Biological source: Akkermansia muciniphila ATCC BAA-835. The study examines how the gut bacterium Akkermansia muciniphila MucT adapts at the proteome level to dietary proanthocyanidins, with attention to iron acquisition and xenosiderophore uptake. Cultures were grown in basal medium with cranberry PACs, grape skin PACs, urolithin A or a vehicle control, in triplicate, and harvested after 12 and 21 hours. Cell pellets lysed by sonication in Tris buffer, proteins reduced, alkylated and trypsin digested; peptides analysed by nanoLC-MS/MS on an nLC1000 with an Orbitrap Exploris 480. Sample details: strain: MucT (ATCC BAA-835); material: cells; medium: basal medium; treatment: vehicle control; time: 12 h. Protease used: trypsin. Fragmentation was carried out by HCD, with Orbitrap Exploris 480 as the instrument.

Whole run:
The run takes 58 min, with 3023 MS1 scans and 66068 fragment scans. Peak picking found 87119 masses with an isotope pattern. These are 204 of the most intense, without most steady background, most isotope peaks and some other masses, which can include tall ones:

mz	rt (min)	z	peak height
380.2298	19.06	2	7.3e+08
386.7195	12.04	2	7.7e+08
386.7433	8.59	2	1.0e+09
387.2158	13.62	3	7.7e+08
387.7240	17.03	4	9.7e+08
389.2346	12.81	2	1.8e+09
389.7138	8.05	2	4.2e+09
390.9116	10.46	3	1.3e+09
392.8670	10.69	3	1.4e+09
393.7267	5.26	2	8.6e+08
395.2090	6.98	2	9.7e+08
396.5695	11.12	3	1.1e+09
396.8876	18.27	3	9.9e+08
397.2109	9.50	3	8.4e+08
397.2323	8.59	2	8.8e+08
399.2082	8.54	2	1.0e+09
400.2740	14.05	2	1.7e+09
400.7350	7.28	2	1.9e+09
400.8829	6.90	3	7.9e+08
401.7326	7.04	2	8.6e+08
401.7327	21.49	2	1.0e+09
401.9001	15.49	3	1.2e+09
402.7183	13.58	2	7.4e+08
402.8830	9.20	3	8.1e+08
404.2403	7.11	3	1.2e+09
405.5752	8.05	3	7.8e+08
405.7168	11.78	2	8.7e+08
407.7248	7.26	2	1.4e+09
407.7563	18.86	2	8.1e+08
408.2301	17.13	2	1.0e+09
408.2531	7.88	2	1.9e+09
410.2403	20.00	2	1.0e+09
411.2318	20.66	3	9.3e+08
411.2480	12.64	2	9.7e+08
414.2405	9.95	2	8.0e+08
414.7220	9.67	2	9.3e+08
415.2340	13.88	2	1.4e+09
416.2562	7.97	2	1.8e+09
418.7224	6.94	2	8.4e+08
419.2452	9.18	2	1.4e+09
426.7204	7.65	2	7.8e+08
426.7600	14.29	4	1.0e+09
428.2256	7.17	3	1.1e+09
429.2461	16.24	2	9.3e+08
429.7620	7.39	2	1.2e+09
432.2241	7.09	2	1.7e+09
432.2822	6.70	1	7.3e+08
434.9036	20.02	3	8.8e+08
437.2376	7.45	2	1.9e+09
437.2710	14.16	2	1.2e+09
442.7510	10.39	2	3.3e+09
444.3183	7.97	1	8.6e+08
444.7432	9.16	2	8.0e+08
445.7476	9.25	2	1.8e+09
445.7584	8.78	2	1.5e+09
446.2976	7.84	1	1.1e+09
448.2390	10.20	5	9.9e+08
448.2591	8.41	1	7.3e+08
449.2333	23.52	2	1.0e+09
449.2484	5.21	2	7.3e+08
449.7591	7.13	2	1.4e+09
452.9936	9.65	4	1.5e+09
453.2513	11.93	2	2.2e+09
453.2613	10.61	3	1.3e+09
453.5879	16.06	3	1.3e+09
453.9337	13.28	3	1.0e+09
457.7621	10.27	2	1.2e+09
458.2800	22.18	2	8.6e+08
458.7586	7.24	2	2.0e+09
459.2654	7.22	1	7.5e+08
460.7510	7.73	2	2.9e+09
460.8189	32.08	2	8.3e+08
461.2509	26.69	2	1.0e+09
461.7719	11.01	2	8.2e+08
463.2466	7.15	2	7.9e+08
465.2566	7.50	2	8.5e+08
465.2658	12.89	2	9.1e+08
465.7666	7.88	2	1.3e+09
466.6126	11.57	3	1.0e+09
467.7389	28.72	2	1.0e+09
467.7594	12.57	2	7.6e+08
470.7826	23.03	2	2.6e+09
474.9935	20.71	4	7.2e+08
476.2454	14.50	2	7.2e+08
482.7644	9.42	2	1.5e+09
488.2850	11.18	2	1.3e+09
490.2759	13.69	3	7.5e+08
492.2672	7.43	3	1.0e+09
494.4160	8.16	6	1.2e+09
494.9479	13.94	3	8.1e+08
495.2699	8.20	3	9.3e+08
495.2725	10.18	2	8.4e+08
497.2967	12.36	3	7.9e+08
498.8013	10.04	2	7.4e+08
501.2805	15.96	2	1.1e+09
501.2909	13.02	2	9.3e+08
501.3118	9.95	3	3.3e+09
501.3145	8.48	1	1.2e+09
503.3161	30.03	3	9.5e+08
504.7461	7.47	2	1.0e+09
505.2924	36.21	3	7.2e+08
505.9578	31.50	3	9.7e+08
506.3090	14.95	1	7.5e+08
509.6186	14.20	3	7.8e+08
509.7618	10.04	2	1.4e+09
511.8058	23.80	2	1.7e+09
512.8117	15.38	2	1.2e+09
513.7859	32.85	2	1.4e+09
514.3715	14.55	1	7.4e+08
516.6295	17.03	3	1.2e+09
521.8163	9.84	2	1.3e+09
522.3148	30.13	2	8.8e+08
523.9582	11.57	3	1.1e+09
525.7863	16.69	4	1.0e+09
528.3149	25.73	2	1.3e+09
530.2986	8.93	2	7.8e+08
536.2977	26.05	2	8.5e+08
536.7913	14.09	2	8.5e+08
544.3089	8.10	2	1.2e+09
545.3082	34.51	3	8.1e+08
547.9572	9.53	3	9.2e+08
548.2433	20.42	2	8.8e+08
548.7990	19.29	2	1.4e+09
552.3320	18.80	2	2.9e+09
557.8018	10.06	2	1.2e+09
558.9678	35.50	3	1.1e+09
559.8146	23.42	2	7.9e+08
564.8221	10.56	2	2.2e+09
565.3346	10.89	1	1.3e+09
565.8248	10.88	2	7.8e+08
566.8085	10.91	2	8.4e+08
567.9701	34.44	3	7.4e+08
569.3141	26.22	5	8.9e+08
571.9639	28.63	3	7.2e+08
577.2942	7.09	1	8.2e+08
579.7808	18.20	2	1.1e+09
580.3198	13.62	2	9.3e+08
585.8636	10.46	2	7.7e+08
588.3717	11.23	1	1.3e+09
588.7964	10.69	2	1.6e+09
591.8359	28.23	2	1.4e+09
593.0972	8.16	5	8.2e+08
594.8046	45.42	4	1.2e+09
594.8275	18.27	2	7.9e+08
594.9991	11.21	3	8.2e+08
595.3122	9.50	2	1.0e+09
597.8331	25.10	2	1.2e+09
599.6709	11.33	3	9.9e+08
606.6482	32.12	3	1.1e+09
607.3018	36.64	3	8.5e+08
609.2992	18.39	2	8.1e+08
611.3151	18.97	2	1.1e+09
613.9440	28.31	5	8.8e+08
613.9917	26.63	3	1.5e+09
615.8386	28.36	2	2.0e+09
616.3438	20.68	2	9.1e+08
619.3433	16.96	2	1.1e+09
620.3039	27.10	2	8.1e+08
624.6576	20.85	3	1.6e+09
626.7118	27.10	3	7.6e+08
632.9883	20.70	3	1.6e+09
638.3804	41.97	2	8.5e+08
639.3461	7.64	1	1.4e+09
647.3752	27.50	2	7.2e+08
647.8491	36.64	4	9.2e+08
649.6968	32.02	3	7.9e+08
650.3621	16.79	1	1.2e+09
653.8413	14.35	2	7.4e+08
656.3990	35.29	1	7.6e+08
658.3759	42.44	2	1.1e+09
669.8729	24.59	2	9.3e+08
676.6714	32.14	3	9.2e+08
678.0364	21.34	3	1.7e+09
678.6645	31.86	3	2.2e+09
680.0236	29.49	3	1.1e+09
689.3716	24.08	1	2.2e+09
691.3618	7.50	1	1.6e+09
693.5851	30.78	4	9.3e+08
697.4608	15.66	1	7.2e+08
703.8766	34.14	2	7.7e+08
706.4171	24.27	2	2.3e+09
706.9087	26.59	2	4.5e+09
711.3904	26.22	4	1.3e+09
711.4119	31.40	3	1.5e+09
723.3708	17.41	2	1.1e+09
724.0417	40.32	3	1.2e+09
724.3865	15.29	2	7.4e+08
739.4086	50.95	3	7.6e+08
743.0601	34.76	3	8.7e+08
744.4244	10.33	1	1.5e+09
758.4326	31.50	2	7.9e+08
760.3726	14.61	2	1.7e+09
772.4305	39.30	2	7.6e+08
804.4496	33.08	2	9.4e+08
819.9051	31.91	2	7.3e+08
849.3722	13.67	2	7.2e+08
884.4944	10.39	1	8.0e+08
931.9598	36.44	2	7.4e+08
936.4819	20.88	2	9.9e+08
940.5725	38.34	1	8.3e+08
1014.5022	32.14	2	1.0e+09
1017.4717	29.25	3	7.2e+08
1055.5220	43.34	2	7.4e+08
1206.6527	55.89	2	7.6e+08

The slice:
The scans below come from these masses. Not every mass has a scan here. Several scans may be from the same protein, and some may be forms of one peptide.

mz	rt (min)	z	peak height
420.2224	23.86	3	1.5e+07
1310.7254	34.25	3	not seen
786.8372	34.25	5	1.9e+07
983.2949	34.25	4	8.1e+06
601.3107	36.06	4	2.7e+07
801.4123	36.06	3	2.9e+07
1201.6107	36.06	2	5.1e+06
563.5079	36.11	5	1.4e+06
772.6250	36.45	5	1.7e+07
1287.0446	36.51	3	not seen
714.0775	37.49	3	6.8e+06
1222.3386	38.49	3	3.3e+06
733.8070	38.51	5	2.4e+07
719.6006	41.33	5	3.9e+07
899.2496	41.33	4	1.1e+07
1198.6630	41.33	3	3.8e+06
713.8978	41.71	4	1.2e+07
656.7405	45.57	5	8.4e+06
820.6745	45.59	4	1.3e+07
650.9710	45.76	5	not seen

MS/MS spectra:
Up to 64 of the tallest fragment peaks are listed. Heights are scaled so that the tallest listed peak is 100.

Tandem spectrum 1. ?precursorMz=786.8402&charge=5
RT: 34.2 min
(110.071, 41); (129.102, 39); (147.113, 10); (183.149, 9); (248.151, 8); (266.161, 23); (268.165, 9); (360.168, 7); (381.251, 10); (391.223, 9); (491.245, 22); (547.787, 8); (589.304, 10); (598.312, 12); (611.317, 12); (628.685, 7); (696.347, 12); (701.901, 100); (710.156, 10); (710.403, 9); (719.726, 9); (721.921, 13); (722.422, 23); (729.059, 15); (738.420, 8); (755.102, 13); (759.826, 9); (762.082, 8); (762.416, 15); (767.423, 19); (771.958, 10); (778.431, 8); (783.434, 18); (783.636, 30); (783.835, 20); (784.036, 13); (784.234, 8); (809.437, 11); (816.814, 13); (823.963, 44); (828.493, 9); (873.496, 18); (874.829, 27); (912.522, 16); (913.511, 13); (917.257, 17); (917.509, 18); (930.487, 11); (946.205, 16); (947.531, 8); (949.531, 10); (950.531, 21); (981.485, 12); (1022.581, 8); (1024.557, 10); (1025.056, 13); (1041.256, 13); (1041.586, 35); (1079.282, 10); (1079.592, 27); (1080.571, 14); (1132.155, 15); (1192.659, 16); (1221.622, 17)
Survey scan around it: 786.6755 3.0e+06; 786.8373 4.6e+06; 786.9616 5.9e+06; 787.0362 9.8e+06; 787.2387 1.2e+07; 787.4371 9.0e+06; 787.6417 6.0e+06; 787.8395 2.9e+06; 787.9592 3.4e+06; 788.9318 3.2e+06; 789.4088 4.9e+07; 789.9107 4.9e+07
Likeliest peptide: HKAMDLIGDLTLC(pam)GKPILGHVIAIKPGHGPNTELTAK
Confidence: very weak
Source protein: Multifunctional fusion protein (lpxC, B2UNL5), if the peptide is right
Peak identities: 110.071 H immonium | 129.102 y1-H2O+ | 147.113 y1+ | 248.151 b2-H2O+ | 266.161 b2+ | 360.168 int C(pam)GK | 381.251 int PILG | 491.245 b9++ | 547.787 b10++ | 589.304 b11-H2O++ | 598.312 b11++ | 611.317 y12++ | 696.347 b6+ | 729.059 b20+++ | 755.102 y22+++ | 762.082 b21+++ | 762.416 b21+++ 13C | 767.423 y15++ | 783.434 precursor-NH3^5 | 783.636 precursor-NH3^5 13C | 783.835 precursor-NH3^5 13C2 | 784.036 precursor-NH3^5 13C3 | 809.437 b7+ | 816.814 y24+++ | 823.963 y16++ | 873.496 y17++ | 874.829 y25+++ | 912.522 y26+++ | 930.487 y9+ | 946.205 y27+++ | 981.485 b9+ | 1024.557 b19++ | 1025.056 b19++ 13C | 1041.256 y30+++ | 1041.586 y30+++ 13C | 1132.155 y22++ | 1221.622 y12+

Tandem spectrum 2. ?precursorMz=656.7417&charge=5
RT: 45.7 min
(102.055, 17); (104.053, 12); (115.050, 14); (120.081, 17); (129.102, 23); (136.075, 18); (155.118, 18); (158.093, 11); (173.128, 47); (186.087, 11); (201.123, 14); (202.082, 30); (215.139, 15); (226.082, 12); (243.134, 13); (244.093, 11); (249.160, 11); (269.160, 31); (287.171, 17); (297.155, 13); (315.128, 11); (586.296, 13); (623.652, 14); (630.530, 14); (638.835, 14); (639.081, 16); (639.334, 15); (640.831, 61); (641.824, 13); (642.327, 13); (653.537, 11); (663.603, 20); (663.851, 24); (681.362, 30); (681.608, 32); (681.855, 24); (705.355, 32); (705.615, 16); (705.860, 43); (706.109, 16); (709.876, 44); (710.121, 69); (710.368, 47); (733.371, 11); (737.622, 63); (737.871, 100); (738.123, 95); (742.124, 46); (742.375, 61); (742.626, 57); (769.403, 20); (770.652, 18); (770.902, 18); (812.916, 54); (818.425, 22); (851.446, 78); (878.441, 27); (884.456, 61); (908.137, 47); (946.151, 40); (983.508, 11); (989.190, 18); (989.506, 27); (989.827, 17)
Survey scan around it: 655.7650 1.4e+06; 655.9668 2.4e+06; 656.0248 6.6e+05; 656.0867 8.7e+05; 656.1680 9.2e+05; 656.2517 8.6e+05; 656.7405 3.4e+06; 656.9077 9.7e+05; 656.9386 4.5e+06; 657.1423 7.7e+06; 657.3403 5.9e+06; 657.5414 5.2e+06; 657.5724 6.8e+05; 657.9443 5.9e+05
Likeliest peptide: GGSLENAVVIRGEELMSKEPMRFINEFAR
Confidence: very strong
Source protein: Multifunctional fusion protein (lpxC, B2UNL5)
Peak identities: 102.055 E immonium | 104.053 M immonium | 115.050 b2+ | 120.081 F immonium | 158.093 y1-NH3+ | 202.082 b3+ | 297.155 b4-H2O+ | 315.128 int ENA | 623.652 y15+++ | 640.831 y10++ | 705.355 y11++ | 705.860 y11++ 13C | 769.403 y12++ | 812.916 y13++ | 818.425 y20+++ | 851.446 y21+++ | 878.441 y14++ | 884.456 y22+++ | 908.137 y23+++ | 946.151 y24+++ | 989.190 y25+++

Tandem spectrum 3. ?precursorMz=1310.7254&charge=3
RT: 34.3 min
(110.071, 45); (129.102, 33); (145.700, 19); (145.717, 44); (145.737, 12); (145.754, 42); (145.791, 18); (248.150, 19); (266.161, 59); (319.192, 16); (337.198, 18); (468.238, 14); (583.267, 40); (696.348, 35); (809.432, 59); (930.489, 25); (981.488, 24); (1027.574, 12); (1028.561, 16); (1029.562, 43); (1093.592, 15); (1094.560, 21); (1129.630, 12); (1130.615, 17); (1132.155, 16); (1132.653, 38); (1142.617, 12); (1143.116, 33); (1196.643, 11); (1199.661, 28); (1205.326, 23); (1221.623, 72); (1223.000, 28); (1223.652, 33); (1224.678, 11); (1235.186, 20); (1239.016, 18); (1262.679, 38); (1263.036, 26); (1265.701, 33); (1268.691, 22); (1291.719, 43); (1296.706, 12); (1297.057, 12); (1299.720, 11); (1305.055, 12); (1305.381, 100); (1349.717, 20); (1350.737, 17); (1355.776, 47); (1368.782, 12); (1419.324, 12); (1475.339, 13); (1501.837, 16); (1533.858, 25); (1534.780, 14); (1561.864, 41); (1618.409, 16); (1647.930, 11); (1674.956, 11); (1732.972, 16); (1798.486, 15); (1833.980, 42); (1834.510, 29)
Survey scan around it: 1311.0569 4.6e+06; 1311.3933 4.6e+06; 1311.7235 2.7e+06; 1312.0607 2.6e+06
Likeliest peptide: HKAMDLIGDLTLC(pam)GKPILGHVIAIKPGHGPNTELTAK
Confidence: very weak
Source protein: Multifunctional fusion protein (lpxC, B2UNL5), if the peptide is right
Peak identities: 110.071 H immonium | 129.102 y1-H2O+ | 248.150 b2-H2O+ | 266.161 b2+ | 337.198 b3+ | 468.238 b4+ | 583.267 b5+ | 696.348 b6+ | 809.432 b7+ | 930.489 y9+ | 981.488 b9+ | 1094.560 b10+ | 1132.155 y22++ | 1132.653 y22++ 13C | 1142.617 b21++ | 1221.623 y12+ | 1305.055 precursor-NH3+++ | 1349.717 y13+ | 1475.339 y28++

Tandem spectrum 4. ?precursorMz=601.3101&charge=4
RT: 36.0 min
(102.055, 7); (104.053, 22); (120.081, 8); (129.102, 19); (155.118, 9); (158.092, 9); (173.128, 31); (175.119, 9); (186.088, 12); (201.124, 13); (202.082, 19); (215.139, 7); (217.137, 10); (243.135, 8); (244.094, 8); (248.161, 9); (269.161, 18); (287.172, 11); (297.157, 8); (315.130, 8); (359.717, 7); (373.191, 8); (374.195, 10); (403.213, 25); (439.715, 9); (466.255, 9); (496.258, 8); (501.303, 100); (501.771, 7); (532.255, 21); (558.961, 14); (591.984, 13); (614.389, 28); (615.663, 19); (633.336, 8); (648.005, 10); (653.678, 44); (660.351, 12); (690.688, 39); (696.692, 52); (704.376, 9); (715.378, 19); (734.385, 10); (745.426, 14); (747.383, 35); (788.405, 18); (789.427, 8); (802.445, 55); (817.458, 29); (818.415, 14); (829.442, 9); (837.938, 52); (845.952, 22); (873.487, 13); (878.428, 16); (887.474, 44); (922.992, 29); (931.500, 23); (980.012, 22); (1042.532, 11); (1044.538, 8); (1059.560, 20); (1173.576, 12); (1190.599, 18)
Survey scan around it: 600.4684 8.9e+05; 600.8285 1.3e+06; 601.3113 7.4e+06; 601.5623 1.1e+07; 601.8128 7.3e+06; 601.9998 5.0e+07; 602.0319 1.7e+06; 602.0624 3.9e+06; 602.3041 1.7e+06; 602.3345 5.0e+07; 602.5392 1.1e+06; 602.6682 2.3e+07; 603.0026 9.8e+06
Compared with scan 2, this peptide measures about 877.46 Da lighter. Recurring here: scan 2's b3+. Moved by the same mass, divided by the ion's charge: scan 2's y13++ to 374.195 (y6++ here), y14++ to 439.715 (y7++ here), y21+++ to 558.961 (y14+++ here), y23+++ to 615.663 (y16+++ here), y24+++ to 653.678 (y17+++ here).
Likeliest peptide: GGSLENAVVIRGEELMSKEPMR
Confidence: very strong
Source protein: Multifunctional fusion protein (lpxC, B2UNL5)
Peak identities: 102.055 E immonium | 104.053 M immonium | 158.092 y1-NH3+ | 175.119 y1+ | 186.088 int NA | 202.082 b3+ | 215.139 int LE-CO | 243.135 int LE | 244.094 int EN | 297.157 b4-H2O+ | 315.130 int ENA | 374.195 y6++ | 403.213 y3+ | 439.715 y7++ | 496.258 y8++ | 532.255 y4+ | 558.961 y14+++ | 591.984 y15+++ | 615.663 y16+++ | 653.678 y17+++ | 660.351 y5+ | 696.692 y18+++ | 734.385 y19+++ | 747.383 y6+ | 788.405 y13++ | 837.938 y14++ | 878.428 y7+ | 887.474 y15++ | 922.992 y16++ | 980.012 y17++ | 1044.538 y18++
Probably mixed in: ISFRELANAGMIPGVTK [z=3] - 201.124 b2+ | 248.161 y2+ | 501.303 y5+ | 614.389 y6+ | 633.336 b5+ | 745.426 y7+ | 802.445 y8+ | 817.458 b7+ | 873.487 y9+ | 931.500 b8+ | 1059.560 b10+ | 1190.599 b11+

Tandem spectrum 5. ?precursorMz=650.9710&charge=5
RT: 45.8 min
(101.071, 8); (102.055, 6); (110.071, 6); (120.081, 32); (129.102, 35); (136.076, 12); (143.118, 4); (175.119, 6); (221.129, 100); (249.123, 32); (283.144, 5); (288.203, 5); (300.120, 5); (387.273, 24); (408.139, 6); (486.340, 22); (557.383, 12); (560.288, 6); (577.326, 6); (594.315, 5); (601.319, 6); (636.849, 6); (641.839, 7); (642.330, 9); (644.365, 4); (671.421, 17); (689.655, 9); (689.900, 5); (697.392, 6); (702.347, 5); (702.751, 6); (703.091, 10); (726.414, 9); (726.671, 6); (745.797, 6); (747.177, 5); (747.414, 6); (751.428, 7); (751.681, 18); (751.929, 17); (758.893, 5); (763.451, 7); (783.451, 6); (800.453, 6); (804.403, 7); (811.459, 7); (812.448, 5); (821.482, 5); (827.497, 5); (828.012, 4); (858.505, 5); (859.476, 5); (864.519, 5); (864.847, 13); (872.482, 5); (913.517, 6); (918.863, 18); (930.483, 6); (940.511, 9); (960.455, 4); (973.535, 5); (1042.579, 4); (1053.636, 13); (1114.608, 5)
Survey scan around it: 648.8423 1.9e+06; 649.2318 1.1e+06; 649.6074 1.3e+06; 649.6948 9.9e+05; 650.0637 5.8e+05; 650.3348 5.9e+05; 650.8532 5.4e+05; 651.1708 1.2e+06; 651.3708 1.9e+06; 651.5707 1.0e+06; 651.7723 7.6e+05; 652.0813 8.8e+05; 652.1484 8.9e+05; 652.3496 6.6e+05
Likeliest peptide: TFTFYEDIKPLLEKGLIKGGSLENAVVIR
Confidence: very strong
Source protein: Multifunctional fusion protein (lpxC, B2UNL5)
Peak identities: 102.055 E immonium | 120.081 F immonium | 136.076 Y immonium | 175.119 y1+ | 221.129 a2+ | 249.123 b2+ | 288.203 y2+ | 387.273 y3+ | 408.139 int YED | 486.340 y4+ | 557.383 y5+ | 671.421 y6+ | 702.751 y20+++ | 703.091 y20+++ 13C | 763.451 y15++ | 783.451 y7-NH3+ | 800.453 y7+ | 821.482 y23+++ | 827.497 y16++ | 864.519 y24+++ | 864.847 y24+++ 13C | 918.863 y25+++ | 1053.636 y20++ | 1114.608 y11+

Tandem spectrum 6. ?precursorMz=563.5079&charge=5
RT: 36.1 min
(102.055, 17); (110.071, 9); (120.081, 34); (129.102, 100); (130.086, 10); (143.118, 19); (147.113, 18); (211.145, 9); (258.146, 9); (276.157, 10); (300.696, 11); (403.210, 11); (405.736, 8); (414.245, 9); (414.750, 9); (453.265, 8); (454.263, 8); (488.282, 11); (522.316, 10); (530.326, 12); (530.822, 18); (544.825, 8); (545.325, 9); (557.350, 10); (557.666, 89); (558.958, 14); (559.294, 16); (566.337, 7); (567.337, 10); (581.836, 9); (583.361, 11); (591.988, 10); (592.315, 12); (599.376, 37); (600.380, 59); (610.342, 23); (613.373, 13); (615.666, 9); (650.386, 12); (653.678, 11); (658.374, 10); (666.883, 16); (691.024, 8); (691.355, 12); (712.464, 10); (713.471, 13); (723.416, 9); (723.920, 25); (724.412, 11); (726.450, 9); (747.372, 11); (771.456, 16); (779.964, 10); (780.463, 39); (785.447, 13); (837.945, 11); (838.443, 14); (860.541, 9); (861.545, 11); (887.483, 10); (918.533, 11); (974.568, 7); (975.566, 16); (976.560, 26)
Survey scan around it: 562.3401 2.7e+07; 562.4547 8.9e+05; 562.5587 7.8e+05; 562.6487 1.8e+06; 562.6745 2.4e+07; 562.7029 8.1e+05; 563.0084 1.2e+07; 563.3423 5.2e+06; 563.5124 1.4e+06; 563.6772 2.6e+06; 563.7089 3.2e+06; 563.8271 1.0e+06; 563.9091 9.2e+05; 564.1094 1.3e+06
Compared with scan 4, the neutral mass is about 411.29 Da heavier. Recurring here: that scan's y3+, y6+, y14++, y14+++, y15++, y15+++, y16+++ and y17+++. Moved by the same mass: scan 4's b3+ to 613.373 (b7+ here).
Likeliest peptide: GLIKGGSLENAVVIRGEELMSKEPMR
Confidence: strong
Source protein: Multifunctional fusion protein (lpxC, B2UNL5)
Peak identities: 102.055 E immonium | 143.118 a2+ | 403.210 y3+ | 522.316 b16+++ | 558.958 y14+++ | 559.294 y14+++ 13C | 591.988 y15+++ | 613.373 b7+ | 615.666 y16+++ | 653.678 y17+++ | 726.450 b8+ | 747.372 y6+ | 837.945 y14++ | 838.443 y14++ 13C | 887.483 y15++
Probably mixed in: KINNLKDFLPLLEK [z=3] - 147.113 y1+ | 276.157 y2+ | 583.361 b5+ | 599.376 y5+ | 712.464 y6+ | 974.568 y8+

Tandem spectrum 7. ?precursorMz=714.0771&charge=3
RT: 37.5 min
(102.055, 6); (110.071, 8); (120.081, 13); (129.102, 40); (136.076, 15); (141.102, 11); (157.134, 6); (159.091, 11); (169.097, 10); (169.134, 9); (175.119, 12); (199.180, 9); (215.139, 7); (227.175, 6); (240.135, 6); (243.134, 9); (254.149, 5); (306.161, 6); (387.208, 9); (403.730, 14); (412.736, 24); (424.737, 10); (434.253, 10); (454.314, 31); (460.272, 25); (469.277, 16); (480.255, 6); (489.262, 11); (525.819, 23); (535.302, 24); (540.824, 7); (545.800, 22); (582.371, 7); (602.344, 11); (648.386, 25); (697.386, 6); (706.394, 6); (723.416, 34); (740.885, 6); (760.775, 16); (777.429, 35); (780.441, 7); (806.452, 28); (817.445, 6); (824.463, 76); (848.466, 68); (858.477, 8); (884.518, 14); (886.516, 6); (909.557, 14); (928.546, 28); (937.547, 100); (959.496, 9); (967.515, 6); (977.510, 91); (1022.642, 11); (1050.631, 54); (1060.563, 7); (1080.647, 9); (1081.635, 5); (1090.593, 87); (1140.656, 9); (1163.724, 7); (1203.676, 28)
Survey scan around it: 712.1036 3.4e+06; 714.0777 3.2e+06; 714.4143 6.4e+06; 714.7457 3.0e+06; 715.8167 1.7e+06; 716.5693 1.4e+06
Likeliest peptide: RVVVPGDTLIIEAELTKMR
Confidence: very strong
Source protein: Multifunctional fusion protein (lpxC, B2UNL5)
Peak identities: 102.055 E immonium | 120.081 b2-NH3++ | 175.119 y1+ | 199.180 int LI-CO | 215.139 int TL | 227.175 int LI | 243.134 int IE | 254.149 int VPG | 306.161 y2+ | 403.730 b8-H2O++ | 412.736 b8++ | 424.737 y7++ | 434.253 y3+ | 454.314 b4+ | 460.272 b9-H2O++ | 469.277 b9++ | 480.255 y8-H2O++ | 489.262 y8++ | 525.819 b10++ | 535.302 y4+ | 545.800 y9++ | 602.344 y10++ | 648.386 y5+ | 706.394 b7-NH3+ | 723.416 b7+ | 777.429 y6+ | 806.452 b8-H2O+ | 824.463 b8+ | 848.466 y7+ | 909.557 a9+ | 937.547 b9+ | 959.496 y8-H2O+ | 977.510 y8+ | 1022.642 a10+ | 1050.631 b10+ | 1090.593 y9+ | 1163.724 b11+ | 1203.676 y10+

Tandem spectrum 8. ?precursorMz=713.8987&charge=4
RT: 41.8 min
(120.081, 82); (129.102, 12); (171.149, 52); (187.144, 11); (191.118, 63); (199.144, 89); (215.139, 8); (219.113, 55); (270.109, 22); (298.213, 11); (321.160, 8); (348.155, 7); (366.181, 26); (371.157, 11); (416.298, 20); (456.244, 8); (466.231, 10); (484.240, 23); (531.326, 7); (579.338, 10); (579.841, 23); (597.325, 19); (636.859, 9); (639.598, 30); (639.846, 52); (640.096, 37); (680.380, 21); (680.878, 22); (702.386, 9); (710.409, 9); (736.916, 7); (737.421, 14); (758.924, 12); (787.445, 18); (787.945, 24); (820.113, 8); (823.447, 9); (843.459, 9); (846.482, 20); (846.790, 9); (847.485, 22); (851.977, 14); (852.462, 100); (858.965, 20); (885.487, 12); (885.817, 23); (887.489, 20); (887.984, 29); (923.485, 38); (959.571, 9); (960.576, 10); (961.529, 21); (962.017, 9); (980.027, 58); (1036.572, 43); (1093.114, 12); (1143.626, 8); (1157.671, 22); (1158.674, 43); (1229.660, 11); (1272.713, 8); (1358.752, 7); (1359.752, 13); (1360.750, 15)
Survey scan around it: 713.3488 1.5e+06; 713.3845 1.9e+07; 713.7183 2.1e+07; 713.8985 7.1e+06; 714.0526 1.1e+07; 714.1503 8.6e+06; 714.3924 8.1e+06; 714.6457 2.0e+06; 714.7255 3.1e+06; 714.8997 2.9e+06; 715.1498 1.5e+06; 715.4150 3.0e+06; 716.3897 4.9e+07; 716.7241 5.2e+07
Likeliest peptide: VVVPGDTLIIEAELTKMRGNIGQATAR
Confidence: strong
Source protein: Multifunctional fusion protein (lpxC, B2UNL5)
Peak identities: 171.149 a2+ | 199.144 b2+ | 270.109 int PGD | 298.213 b3+ | 371.157 int PGDT | 484.240 int PGDTL | 597.325 int PGDTLI | 639.598 y24++++ | 639.846 y24++++ 13C | 640.096 y24++++ 13C2 | 702.386 y13++ | 758.924 y14++ | 820.113 y23+++ | 823.447 y15++ | 852.462 y24+++ | 858.965 y16++ | 885.487 y25+++ | 885.817 y25+++ 13C | 923.485 y17++ | 980.027 y18++ | 1036.572 y19++ | 1093.114 y20++ | 1143.626 y21++ | 1229.660 y23++
Probably mixed in: AFFAETISNPTLCVLDIRK [z=3] - 219.113 b2+ | 366.181 b3+ | 416.298 y3+ | 531.326 y4+ | 959.571 y8+ | 1157.671 y10+ | 1358.752 y12+

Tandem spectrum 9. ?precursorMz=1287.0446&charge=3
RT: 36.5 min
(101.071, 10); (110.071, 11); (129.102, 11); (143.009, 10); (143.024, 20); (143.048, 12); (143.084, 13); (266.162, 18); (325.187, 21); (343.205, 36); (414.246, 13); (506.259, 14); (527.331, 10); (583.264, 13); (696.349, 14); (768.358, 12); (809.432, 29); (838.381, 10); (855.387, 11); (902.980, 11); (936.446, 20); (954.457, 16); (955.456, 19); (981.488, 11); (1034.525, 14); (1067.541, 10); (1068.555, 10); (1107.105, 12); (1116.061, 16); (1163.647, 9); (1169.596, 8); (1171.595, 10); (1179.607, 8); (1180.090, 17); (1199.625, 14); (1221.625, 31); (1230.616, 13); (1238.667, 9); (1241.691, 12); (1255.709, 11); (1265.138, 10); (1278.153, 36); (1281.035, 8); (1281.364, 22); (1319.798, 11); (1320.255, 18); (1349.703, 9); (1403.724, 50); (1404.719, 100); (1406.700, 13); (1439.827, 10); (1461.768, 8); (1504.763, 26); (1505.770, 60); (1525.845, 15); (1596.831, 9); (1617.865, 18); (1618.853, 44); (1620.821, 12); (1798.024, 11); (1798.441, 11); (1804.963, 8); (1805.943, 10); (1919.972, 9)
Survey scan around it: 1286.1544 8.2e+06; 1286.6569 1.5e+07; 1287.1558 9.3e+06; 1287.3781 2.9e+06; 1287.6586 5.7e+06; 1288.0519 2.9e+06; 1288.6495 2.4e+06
Likeliest peptide: HKAMDLIGDLTLCGKPILGHVIAIKPGHGPNTELTAK
Confidence: strong
Source protein: Multifunctional fusion protein (lpxC, B2UNL5)
Peak identities: 110.071 H immonium | 129.102 y1-H2O+ | 266.162 b2+ | 583.264 b5+ | 696.349 b6+ | 809.432 b7+ | 981.488 b9+ | 1067.541 y10+ | 1107.105 b21++ | 1163.647 b22++ | 1221.625 y12+ | 1255.709 b24++ | 1281.035 precursor-H2O+++ | 1281.364 precursor-NH3+++ | 1349.703 y13+ | 1439.827 y28++ | 1525.845 y30++ | 1596.831 b15+
Probably mixed in: ITQYFDSVITPETYEKELAPAR [z=2] - 414.246 y4+ | 506.259 b4+ | 527.331 y5+ | 768.358 b6+ | 855.387 b7+ | 954.457 b8+ | 1403.724 y12+ | 1504.763 y13+

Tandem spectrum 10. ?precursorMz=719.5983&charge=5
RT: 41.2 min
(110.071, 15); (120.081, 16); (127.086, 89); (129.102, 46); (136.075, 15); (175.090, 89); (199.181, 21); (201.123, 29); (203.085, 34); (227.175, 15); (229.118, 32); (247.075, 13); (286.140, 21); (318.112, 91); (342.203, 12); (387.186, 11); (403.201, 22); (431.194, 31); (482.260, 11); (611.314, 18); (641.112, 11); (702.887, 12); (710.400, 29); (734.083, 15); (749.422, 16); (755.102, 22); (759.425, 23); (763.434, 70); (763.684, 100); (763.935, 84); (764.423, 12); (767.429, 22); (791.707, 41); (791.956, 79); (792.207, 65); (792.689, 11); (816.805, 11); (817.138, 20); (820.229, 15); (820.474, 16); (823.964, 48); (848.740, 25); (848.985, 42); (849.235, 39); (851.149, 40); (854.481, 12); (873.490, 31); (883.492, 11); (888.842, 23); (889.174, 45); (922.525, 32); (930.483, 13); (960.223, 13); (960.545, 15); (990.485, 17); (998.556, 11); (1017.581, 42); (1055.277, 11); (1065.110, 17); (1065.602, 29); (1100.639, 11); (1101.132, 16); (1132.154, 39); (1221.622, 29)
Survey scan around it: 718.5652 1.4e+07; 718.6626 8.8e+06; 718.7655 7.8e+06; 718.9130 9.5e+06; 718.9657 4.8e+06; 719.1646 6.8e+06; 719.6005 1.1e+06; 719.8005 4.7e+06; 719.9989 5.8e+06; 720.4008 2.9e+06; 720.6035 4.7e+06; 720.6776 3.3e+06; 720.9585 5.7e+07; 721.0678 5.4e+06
Compared with scan 9, this peptide measures about 265.16 Da lighter. Shared peaks include that scan's y12+. Moved by the same mass: that scan's b5+ to 318.112 (b3+ here), b6+ to 431.194 (b4+ here).
Likeliest peptide: AMDLIGDLTLCGKPILGHVIAIKPGHGPNTELTAK
Confidence: strong
Source protein: Multifunctional fusion protein (lpxC, B2UNL5)
Peak identities: 110.071 H immonium | 129.102 y1-H2O+ | 175.090 a2+ | 201.123 y2-NH3+ | 203.085 b2+ | 286.140 int IGD | 318.112 b3+ | 342.203 int DLI | 387.186 int GDLT | 403.201 a4+ | 431.194 b4+ | 611.314 y12++ | 755.102 y22+++ | 767.429 y15++ | 816.805 y24+++ | 817.138 y24+++ 13C | 823.964 y16++ | 851.149 y25+++ | 873.490 y17++ | 888.842 b26+++ | 889.174 b26+++ 13C | 922.525 y27+++ | 930.483 y9+ | 960.223 y28+++ | 998.556 y29+++ | 1017.581 y30+++ | 1055.277 y31+++ | 1132.154 y22++ | 1221.622 y12+

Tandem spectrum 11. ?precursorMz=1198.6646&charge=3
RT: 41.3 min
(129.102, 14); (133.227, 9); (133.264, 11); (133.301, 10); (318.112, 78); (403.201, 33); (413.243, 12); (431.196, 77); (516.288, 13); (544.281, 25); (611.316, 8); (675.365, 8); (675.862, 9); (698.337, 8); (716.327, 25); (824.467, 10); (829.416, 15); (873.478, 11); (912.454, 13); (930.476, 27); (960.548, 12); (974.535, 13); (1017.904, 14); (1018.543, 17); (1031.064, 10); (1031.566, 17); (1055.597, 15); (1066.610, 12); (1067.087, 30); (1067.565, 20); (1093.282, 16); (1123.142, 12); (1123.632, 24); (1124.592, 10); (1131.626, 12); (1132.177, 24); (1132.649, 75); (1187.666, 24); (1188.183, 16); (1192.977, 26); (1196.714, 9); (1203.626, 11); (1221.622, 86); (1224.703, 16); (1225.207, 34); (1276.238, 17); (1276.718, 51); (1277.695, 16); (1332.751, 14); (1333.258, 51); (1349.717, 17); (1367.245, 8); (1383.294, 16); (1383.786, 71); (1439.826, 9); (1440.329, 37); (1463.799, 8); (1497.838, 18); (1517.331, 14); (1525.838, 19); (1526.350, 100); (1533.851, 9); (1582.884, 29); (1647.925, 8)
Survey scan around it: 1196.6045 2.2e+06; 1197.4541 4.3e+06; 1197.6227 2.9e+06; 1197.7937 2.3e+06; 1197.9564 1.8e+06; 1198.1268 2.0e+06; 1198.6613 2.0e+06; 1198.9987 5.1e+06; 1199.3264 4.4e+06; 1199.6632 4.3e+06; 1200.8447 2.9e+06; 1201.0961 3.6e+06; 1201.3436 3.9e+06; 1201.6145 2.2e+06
Same neutral mass as scan 10, in a different charge state and at about the same time. The peaks in common include scan 10's b3+, b4+, y12+ and y12++.
Likeliest peptide: AMDLIGDLTLCGKPILGHVIAIKPGHGPNTELTAK
Confidence: strong
Source protein: Multifunctional fusion protein (lpxC, B2UNL5)
Peak identities: 129.102 y1-H2O+ | 318.112 b3+ | 403.201 a4+ | 431.196 b4+ | 516.288 a5+ | 544.281 b5+ | 611.316 y12++ | 675.365 y13++ | 675.862 y13++ 13C | 716.327 b7+ | 829.416 b8+ | 873.478 y8+ | 912.454 b9-H2O+ | 930.476 b9+ | 974.535 b19++ | 1031.064 b20++ | 1031.566 b20++ 13C | 1067.565 y10+ | 1123.142 b22++ | 1123.632 y22-NH3++ | 1187.666 y23-NH3++ | 1192.977 precursor-NH3+++ | 1203.626 y12-H2O+ | 1221.622 y12+ | 1224.703 y24++ | 1225.207 y24++ 13C | 1332.751 b26++ | 1349.717 y13+ | 1383.294 y27++ | 1439.826 y28++ | 1517.331 b30++ | 1525.838 y30++ | 1533.851 y15+

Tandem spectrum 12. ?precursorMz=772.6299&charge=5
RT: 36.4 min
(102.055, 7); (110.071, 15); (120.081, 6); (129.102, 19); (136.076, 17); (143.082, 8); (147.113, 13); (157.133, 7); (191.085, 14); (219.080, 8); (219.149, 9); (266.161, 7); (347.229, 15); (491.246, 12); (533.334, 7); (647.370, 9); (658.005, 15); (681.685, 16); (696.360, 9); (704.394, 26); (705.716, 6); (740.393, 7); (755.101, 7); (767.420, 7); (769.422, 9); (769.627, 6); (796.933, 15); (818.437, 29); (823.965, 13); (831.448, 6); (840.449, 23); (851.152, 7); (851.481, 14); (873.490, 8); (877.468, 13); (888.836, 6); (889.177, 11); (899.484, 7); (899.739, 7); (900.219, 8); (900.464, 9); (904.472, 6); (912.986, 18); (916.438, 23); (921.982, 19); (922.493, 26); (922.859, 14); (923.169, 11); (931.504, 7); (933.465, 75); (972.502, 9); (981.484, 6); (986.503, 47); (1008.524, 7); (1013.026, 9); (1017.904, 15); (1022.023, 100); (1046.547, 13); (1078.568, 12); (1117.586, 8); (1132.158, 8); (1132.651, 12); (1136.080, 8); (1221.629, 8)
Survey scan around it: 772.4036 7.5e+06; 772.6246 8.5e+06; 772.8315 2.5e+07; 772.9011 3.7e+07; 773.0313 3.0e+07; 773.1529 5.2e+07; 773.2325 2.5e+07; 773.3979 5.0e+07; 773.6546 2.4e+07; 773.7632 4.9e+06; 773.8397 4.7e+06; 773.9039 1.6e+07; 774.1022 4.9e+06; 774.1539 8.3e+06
The same neutral mass as scan 9, at another charge and at about the same time. Recurring here: scan 9's b2+, b6+, b9+ and y12+.
Likeliest peptide: HKAMDLIGDLTLCGKPILGHVIAIKPGHGPNTELTAK
Confidence: strong
Source protein: Multifunctional fusion protein (lpxC, B2UNL5)
Peak identities: 102.055 E immonium | 110.071 H immonium | 129.102 y1-H2O+ | 147.113 y1+ | 266.161 b2+ | 491.246 b9++ | 647.370 y19+++ | 696.360 b6+ | 755.101 y22+++ | 767.420 y15++ | 823.965 y16++ | 851.152 y25+++ | 851.481 y25+++ 13C | 873.490 y17++ | 888.836 y26+++ | 889.177 y26+++ 13C | 981.484 b9+ | 1132.158 y22++ | 1132.651 y22++ 13C | 1221.629 y12+
Probably mixed in: SMANGLRELKHELLSYEAIDNGNSVTVK [z=4] - 219.080 b2+ | 347.229 y3+ | 533.334 y5+ | 704.394 y7+ | 818.437 y8+ | 933.465 y9+ | 1046.547 y10+ | 1117.586 y11+

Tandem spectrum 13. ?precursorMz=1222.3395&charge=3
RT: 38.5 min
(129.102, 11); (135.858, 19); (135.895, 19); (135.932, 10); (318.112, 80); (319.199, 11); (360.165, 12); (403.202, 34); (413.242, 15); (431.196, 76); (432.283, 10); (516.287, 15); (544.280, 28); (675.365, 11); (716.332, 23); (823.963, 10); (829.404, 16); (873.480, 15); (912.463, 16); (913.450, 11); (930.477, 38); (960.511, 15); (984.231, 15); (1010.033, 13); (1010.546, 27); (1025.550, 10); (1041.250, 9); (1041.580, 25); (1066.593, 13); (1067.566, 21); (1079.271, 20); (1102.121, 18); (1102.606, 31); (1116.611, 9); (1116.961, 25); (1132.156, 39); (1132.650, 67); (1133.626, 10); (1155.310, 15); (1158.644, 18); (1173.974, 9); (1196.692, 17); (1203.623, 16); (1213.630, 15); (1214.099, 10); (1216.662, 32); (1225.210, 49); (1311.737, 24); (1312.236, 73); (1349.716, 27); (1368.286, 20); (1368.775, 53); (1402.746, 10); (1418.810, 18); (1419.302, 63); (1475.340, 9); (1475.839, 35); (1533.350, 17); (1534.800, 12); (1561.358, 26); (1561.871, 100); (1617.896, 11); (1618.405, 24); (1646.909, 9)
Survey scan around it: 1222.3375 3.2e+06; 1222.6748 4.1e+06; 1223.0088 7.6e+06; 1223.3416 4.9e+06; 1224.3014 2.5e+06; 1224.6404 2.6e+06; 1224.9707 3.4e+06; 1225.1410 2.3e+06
Against scan 11, the neutral mass is about 71.02 Da heavier. Shared peaks include scan 11's b5+, b7+, b8+, b9+, y8+, y10+, y13+ and y13++. Moved by the same mass, divided by the ion's charge: that scan's b19++ to 1010.033, b20++ to 1066.593, b22++ to 1158.644, y27++ to 1418.810, y28++ to 1475.340.
Likeliest peptide: AMDLIGDLTLC(pam)GKPILGHVIAIKPGHGPNTELTAK
Confidence: moderate
Source protein: Multifunctional fusion protein (lpxC, B2UNL5), if the peptide is right
Peak identities: 129.102 y1-H2O+ | 318.112 b3+ | 319.199 y3+ | 403.202 a4+ | 431.196 b4+ | 432.283 y4+ | 516.287 a5+ | 544.280 b5+ | 675.365 y13++ | 716.332 b7+ | 823.963 y16++ | 829.404 b8+ | 873.480 y8+ | 912.463 b9-H2O+ | 913.450 y9-NH3+ | 930.477 b9+ | 960.511 b18++ | 1010.033 b19++ | 1025.550 b10-H2O+ | 1066.593 b20++ | 1067.566 y10+ | 1102.121 b21++ | 1132.156 y22++ | 1132.650 y22++ 13C | 1158.644 b22++ | 1203.623 y12-H2O+ | 1216.662 precursor-NH3+++ | 1311.737 y25++ | 1349.716 y13+ | 1368.286 y26++ | 1418.810 y27++ | 1475.340 y28++ | 1561.358 y30++ | 1617.896 y31++ | 1618.405 y31++ 13C | 1646.909 y16+

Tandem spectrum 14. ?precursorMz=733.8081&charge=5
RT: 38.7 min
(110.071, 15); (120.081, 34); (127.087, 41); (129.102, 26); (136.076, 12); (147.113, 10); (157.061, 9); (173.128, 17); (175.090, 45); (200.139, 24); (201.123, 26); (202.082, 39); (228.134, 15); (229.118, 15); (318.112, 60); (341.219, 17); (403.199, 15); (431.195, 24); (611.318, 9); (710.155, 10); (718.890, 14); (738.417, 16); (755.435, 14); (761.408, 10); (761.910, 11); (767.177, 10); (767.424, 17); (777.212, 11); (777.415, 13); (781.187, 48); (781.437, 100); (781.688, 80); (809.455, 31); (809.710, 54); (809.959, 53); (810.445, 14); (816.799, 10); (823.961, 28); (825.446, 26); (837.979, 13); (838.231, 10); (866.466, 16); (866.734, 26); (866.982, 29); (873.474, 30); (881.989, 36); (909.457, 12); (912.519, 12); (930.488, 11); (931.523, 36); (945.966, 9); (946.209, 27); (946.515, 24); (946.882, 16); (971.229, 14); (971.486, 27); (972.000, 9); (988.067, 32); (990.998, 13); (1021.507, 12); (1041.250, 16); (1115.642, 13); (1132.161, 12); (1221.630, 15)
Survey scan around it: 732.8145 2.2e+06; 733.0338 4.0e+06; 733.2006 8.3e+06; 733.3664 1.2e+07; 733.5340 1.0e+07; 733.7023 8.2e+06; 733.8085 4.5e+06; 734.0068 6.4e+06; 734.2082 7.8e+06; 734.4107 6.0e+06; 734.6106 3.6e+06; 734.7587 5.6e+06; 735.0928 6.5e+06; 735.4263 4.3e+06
Likeliest peptide: AMDLIGDLTLC(pam)GKPILGHVIAIKPGHGPNTELTAK
Confidence: very weak
Source protein: Multifunctional fusion protein (lpxC, B2UNL5), if the peptide is right
Peak identities: 110.071 H immonium | 129.102 y1-H2O+ | 147.113 y1+ | 175.090 a2+ | 200.139 y2-H2O+ | 201.123 y2-NH3+ | 318.112 b3+ | 431.195 b4+ | 611.318 y12++ | 767.424 y15++ | 816.799 y24+++ | 823.961 y16++ | 873.474 y8+ | 912.519 b26+++ | 930.488 y9+ | 931.523 b27+++ | 946.209 y27+++ | 1041.250 y30+++ | 1132.161 y22++ | 1221.630 y12+

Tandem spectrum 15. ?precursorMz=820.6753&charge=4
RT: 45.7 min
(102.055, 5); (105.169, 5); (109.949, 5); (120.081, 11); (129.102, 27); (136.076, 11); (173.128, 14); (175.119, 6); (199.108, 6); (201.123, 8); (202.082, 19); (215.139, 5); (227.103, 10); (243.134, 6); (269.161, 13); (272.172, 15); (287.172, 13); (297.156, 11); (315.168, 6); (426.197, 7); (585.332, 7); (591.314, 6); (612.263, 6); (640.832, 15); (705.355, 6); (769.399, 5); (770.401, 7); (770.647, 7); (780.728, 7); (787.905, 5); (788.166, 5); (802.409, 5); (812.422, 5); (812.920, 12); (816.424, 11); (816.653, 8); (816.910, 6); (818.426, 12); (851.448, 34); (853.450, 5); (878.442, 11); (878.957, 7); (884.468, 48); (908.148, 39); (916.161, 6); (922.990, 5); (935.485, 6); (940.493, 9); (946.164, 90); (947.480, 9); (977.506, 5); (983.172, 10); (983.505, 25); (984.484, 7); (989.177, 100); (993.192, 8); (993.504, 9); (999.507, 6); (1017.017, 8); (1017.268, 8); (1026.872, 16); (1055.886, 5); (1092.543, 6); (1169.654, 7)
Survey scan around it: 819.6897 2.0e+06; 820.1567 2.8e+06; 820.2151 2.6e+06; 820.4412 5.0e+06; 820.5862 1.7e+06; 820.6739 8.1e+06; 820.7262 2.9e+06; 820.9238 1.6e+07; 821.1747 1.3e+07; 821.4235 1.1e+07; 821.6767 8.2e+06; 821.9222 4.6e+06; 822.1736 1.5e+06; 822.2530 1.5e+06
The same neutral mass as scan 2, at another charge and at about the same time. Shared peaks include scan 2's y13++, y14++, y20+++, y21+++, y22+++, y23+++, y24+++ and y25+++.
Likeliest peptide: GGSLENAVVIRGEELMSKEPMRFINEFAR
Confidence: very strong
Source protein: Multifunctional fusion protein (lpxC, B2UNL5)
Peak identities: 102.055 E immonium | 120.081 F immonium | 173.128 int SL-CO | 175.119 y1+ | 199.108 int EP-CO | 201.123 int SL | 202.082 b3+ | 215.139 int LE-CO | 227.103 int EP | 243.134 int LE | 287.172 a4+ | 297.156 b4-H2O+ | 315.168 b4+ | 426.197 b5-H2O+ | 612.263 b7-NH3+ | 640.832 y10++ | 705.355 y11++ | 769.399 y12++ | 770.401 y26++++ | 770.647 y26++++ 13C | 780.728 y19+++ | 812.920 y13++ | 816.424 precursor-NH3++++ | 818.426 y20+++ | 851.448 y21+++ | 878.442 y14++ | 884.468 y22+++ | 908.148 y23+++ | 946.164 y24+++ | 989.177 y25+++ | 999.507 y16++ | 1026.872 y26+++ | 1055.886 y27+++ | 1092.543 y18++

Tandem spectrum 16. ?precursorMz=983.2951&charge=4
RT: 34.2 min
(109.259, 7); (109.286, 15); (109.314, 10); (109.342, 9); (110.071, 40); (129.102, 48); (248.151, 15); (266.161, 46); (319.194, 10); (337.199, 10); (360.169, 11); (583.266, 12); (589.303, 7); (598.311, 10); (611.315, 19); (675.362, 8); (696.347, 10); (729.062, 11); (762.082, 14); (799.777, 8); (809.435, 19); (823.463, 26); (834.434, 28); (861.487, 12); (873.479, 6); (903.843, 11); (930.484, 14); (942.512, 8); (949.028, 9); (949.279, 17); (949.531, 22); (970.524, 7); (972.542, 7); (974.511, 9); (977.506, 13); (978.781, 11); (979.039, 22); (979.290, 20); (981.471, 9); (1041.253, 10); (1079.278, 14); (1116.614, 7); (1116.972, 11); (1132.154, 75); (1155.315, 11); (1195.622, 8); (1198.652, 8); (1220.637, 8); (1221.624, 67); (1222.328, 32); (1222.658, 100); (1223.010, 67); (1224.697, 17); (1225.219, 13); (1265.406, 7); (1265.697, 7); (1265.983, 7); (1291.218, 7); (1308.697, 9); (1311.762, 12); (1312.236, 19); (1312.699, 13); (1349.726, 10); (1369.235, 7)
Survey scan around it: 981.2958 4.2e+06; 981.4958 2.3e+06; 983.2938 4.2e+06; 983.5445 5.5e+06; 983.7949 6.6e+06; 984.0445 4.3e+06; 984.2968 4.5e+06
Relative to scan 12, this peptide measures about 71.04 Da heavier. Shared peaks include scan 12's b2+, b6+, b9+, y12+ and y22++.
Likeliest peptide: HKAMDLIGDLTLC(pam)GKPILGHVIAIKPGHGPNTELTAK
Confidence: strong
Source protein: Multifunctional fusion protein (lpxC, B2UNL5)
Peak identities: 110.071 H immonium | 129.102 y1-H2O+ | 248.151 b2-H2O+ | 266.161 b2+ | 319.194 y3+ | 337.199 b3+ | 360.169 int C(pam)GK | 583.266 b5+ | 589.303 b11-H2O++ | 598.311 b11++ | 611.315 y12++ | 675.362 y13++ | 696.347 b6+ | 729.062 b20+++ | 762.082 b21+++ | 799.777 b22+++ | 809.435 b7+ | 823.463 b23+++ | 834.434 b15++ | 873.479 y8+ | 903.843 b25+++ | 930.484 y9+ | 949.028 y36++++ | 949.279 y36++++ 13C | 949.531 y36++++ 13C2 | 970.524 y19++ | 978.781 precursor-H2O++++ | 979.039 precursor-NH3++++ | 979.290 precursor-NH3++++ 13C | 981.471 b9+ | 1041.253 y30+++ | 1116.614 y32+++ | 1132.154 y22++ | 1195.622 b11+ | 1198.652 y34+++ | 1221.624 y12+ | 1222.328 y35+++ | 1222.658 y35+++ 13C | 1224.697 y24++ | 1291.218 b24++ | 1308.697 b12+ | 1349.726 y13+

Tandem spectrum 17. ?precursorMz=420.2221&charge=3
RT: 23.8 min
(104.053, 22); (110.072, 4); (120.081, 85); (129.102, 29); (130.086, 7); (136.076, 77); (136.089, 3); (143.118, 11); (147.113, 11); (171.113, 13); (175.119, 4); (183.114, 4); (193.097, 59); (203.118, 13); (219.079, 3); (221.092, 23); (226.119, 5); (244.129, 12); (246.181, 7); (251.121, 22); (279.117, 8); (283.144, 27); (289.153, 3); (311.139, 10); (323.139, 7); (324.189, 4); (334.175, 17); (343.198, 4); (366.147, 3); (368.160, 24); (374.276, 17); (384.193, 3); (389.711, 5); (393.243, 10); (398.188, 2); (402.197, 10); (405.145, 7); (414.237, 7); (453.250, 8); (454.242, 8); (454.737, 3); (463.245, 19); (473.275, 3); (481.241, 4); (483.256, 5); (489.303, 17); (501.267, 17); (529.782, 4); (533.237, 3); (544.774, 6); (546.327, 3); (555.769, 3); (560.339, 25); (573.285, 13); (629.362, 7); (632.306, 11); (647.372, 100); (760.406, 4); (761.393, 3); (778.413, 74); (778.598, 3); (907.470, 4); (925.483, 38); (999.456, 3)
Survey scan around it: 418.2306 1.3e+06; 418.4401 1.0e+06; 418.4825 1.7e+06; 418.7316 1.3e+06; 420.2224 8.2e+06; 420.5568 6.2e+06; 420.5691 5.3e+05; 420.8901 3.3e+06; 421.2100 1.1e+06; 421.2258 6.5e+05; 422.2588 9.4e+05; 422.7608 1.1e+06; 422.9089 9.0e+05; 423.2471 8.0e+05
Likeliest peptide: LGYFMSADKVK
Confidence: very strong
Source protein: Multifunctional fusion protein (lpxC, B2UNL5)
Peak identities: 104.053 M immonium | 120.081 F immonium | 129.102 y1-H2O+ | 130.086 y1-NH3+ | 136.076 Y immonium | 143.118 a2+ | 147.113 y1+ | 171.113 b2+ | 193.097 int GY-CO | 219.079 int MS | 221.092 int GY | 244.129 int DK | 246.181 y2+ | 251.121 int FM-CO | 279.117 int FM | 283.144 int YF-CO | 311.139 int YF | 324.189 y6++ | 334.175 b3+ | 343.198 int DKV | 366.147 int FMS | 368.160 int GYF | 374.276 y3+ | 389.711 y7++ | 402.197 int SADK | 405.145 int MSAD | 414.237 int ADKV | 453.250 a4+ | 454.242 y8-H2O++ | 463.245 y8++ | 481.241 b4+ | 489.303 y4+ | 544.774 y9++ | 560.339 y5+ | 573.285 y10++ | 629.362 y6-H2O+ | 647.372 y6+ | 760.406 y7-H2O+ | 761.393 y7-NH3+ | 778.413 y7+ | 907.470 y8-H2O+ | 925.483 y8+

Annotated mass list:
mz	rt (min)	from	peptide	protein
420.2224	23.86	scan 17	LGYFMSADKVK	lpxC
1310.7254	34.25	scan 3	HKAMDLIGDLTLC(pam)GKPILGHVIAIKPGHGPNTELTAK (only a guess)	lpxC, if the peptide is right
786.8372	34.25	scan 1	HKAMDLIGDLTLC(pam)GKPILGHVIAIKPGHGPNTELTAK (only a guess)	lpxC, if the peptide is right
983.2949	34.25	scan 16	HKAMDLIGDLTLC(pam)GKPILGHVIAIKPGHGPNTELTAK	lpxC
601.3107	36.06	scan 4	GGSLENAVVIRGEELMSKEPMR	lpxC
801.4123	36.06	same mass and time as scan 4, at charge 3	GGSLENAVVIRGEELMSKEPMR	lpxC
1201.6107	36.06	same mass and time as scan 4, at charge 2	GGSLENAVVIRGEELMSKEPMR	lpxC
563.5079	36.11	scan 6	GLIKGGSLENAVVIRGEELMSKEPMR	lpxC
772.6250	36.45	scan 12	HKAMDLIGDLTLCGKPILGHVIAIKPGHGPNTELTAK	lpxC
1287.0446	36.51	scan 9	HKAMDLIGDLTLCGKPILGHVIAIKPGHGPNTELTAK	lpxC
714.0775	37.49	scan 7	RVVVPGDTLIIEAELTKMR	lpxC
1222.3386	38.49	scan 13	AMDLIGDLTLC(pam)GKPILGHVIAIKPGHGPNTELTAK (uncertain)	lpxC, if the peptide is right
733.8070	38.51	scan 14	AMDLIGDLTLC(pam)GKPILGHVIAIKPGHGPNTELTAK (only a guess)	lpxC, if the peptide is right
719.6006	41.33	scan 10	AMDLIGDLTLCGKPILGHVIAIKPGHGPNTELTAK	lpxC
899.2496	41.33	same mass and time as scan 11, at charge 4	AMDLIGDLTLCGKPILGHVIAIKPGHGPNTELTAK	lpxC
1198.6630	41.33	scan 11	AMDLIGDLTLCGKPILGHVIAIKPGHGPNTELTAK	lpxC
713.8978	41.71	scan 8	VVVPGDTLIIEAELTKMRGNIGQATAR	lpxC
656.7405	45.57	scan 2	GGSLENAVVIRGEELMSKEPMRFINEFAR	lpxC
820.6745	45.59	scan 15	GGSLENAVVIRGEELMSKEPMRFINEFAR	lpxC
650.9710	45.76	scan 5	TFTFYEDIKPLLEKGLIKGGSLENAVVIR	lpxC

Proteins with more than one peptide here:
- Scans 2, 4, 5, 6, 7, 8, 9, 10, 11, 12, 15, 16 and 17: 9 peptides of Multifunctional fusion protein (lpxC, B2UNL5). These scans cover residues 190-273, 378-388 and 391-418 of its 438 residues. Scans 1, 3, 13 and 14 may belong here too.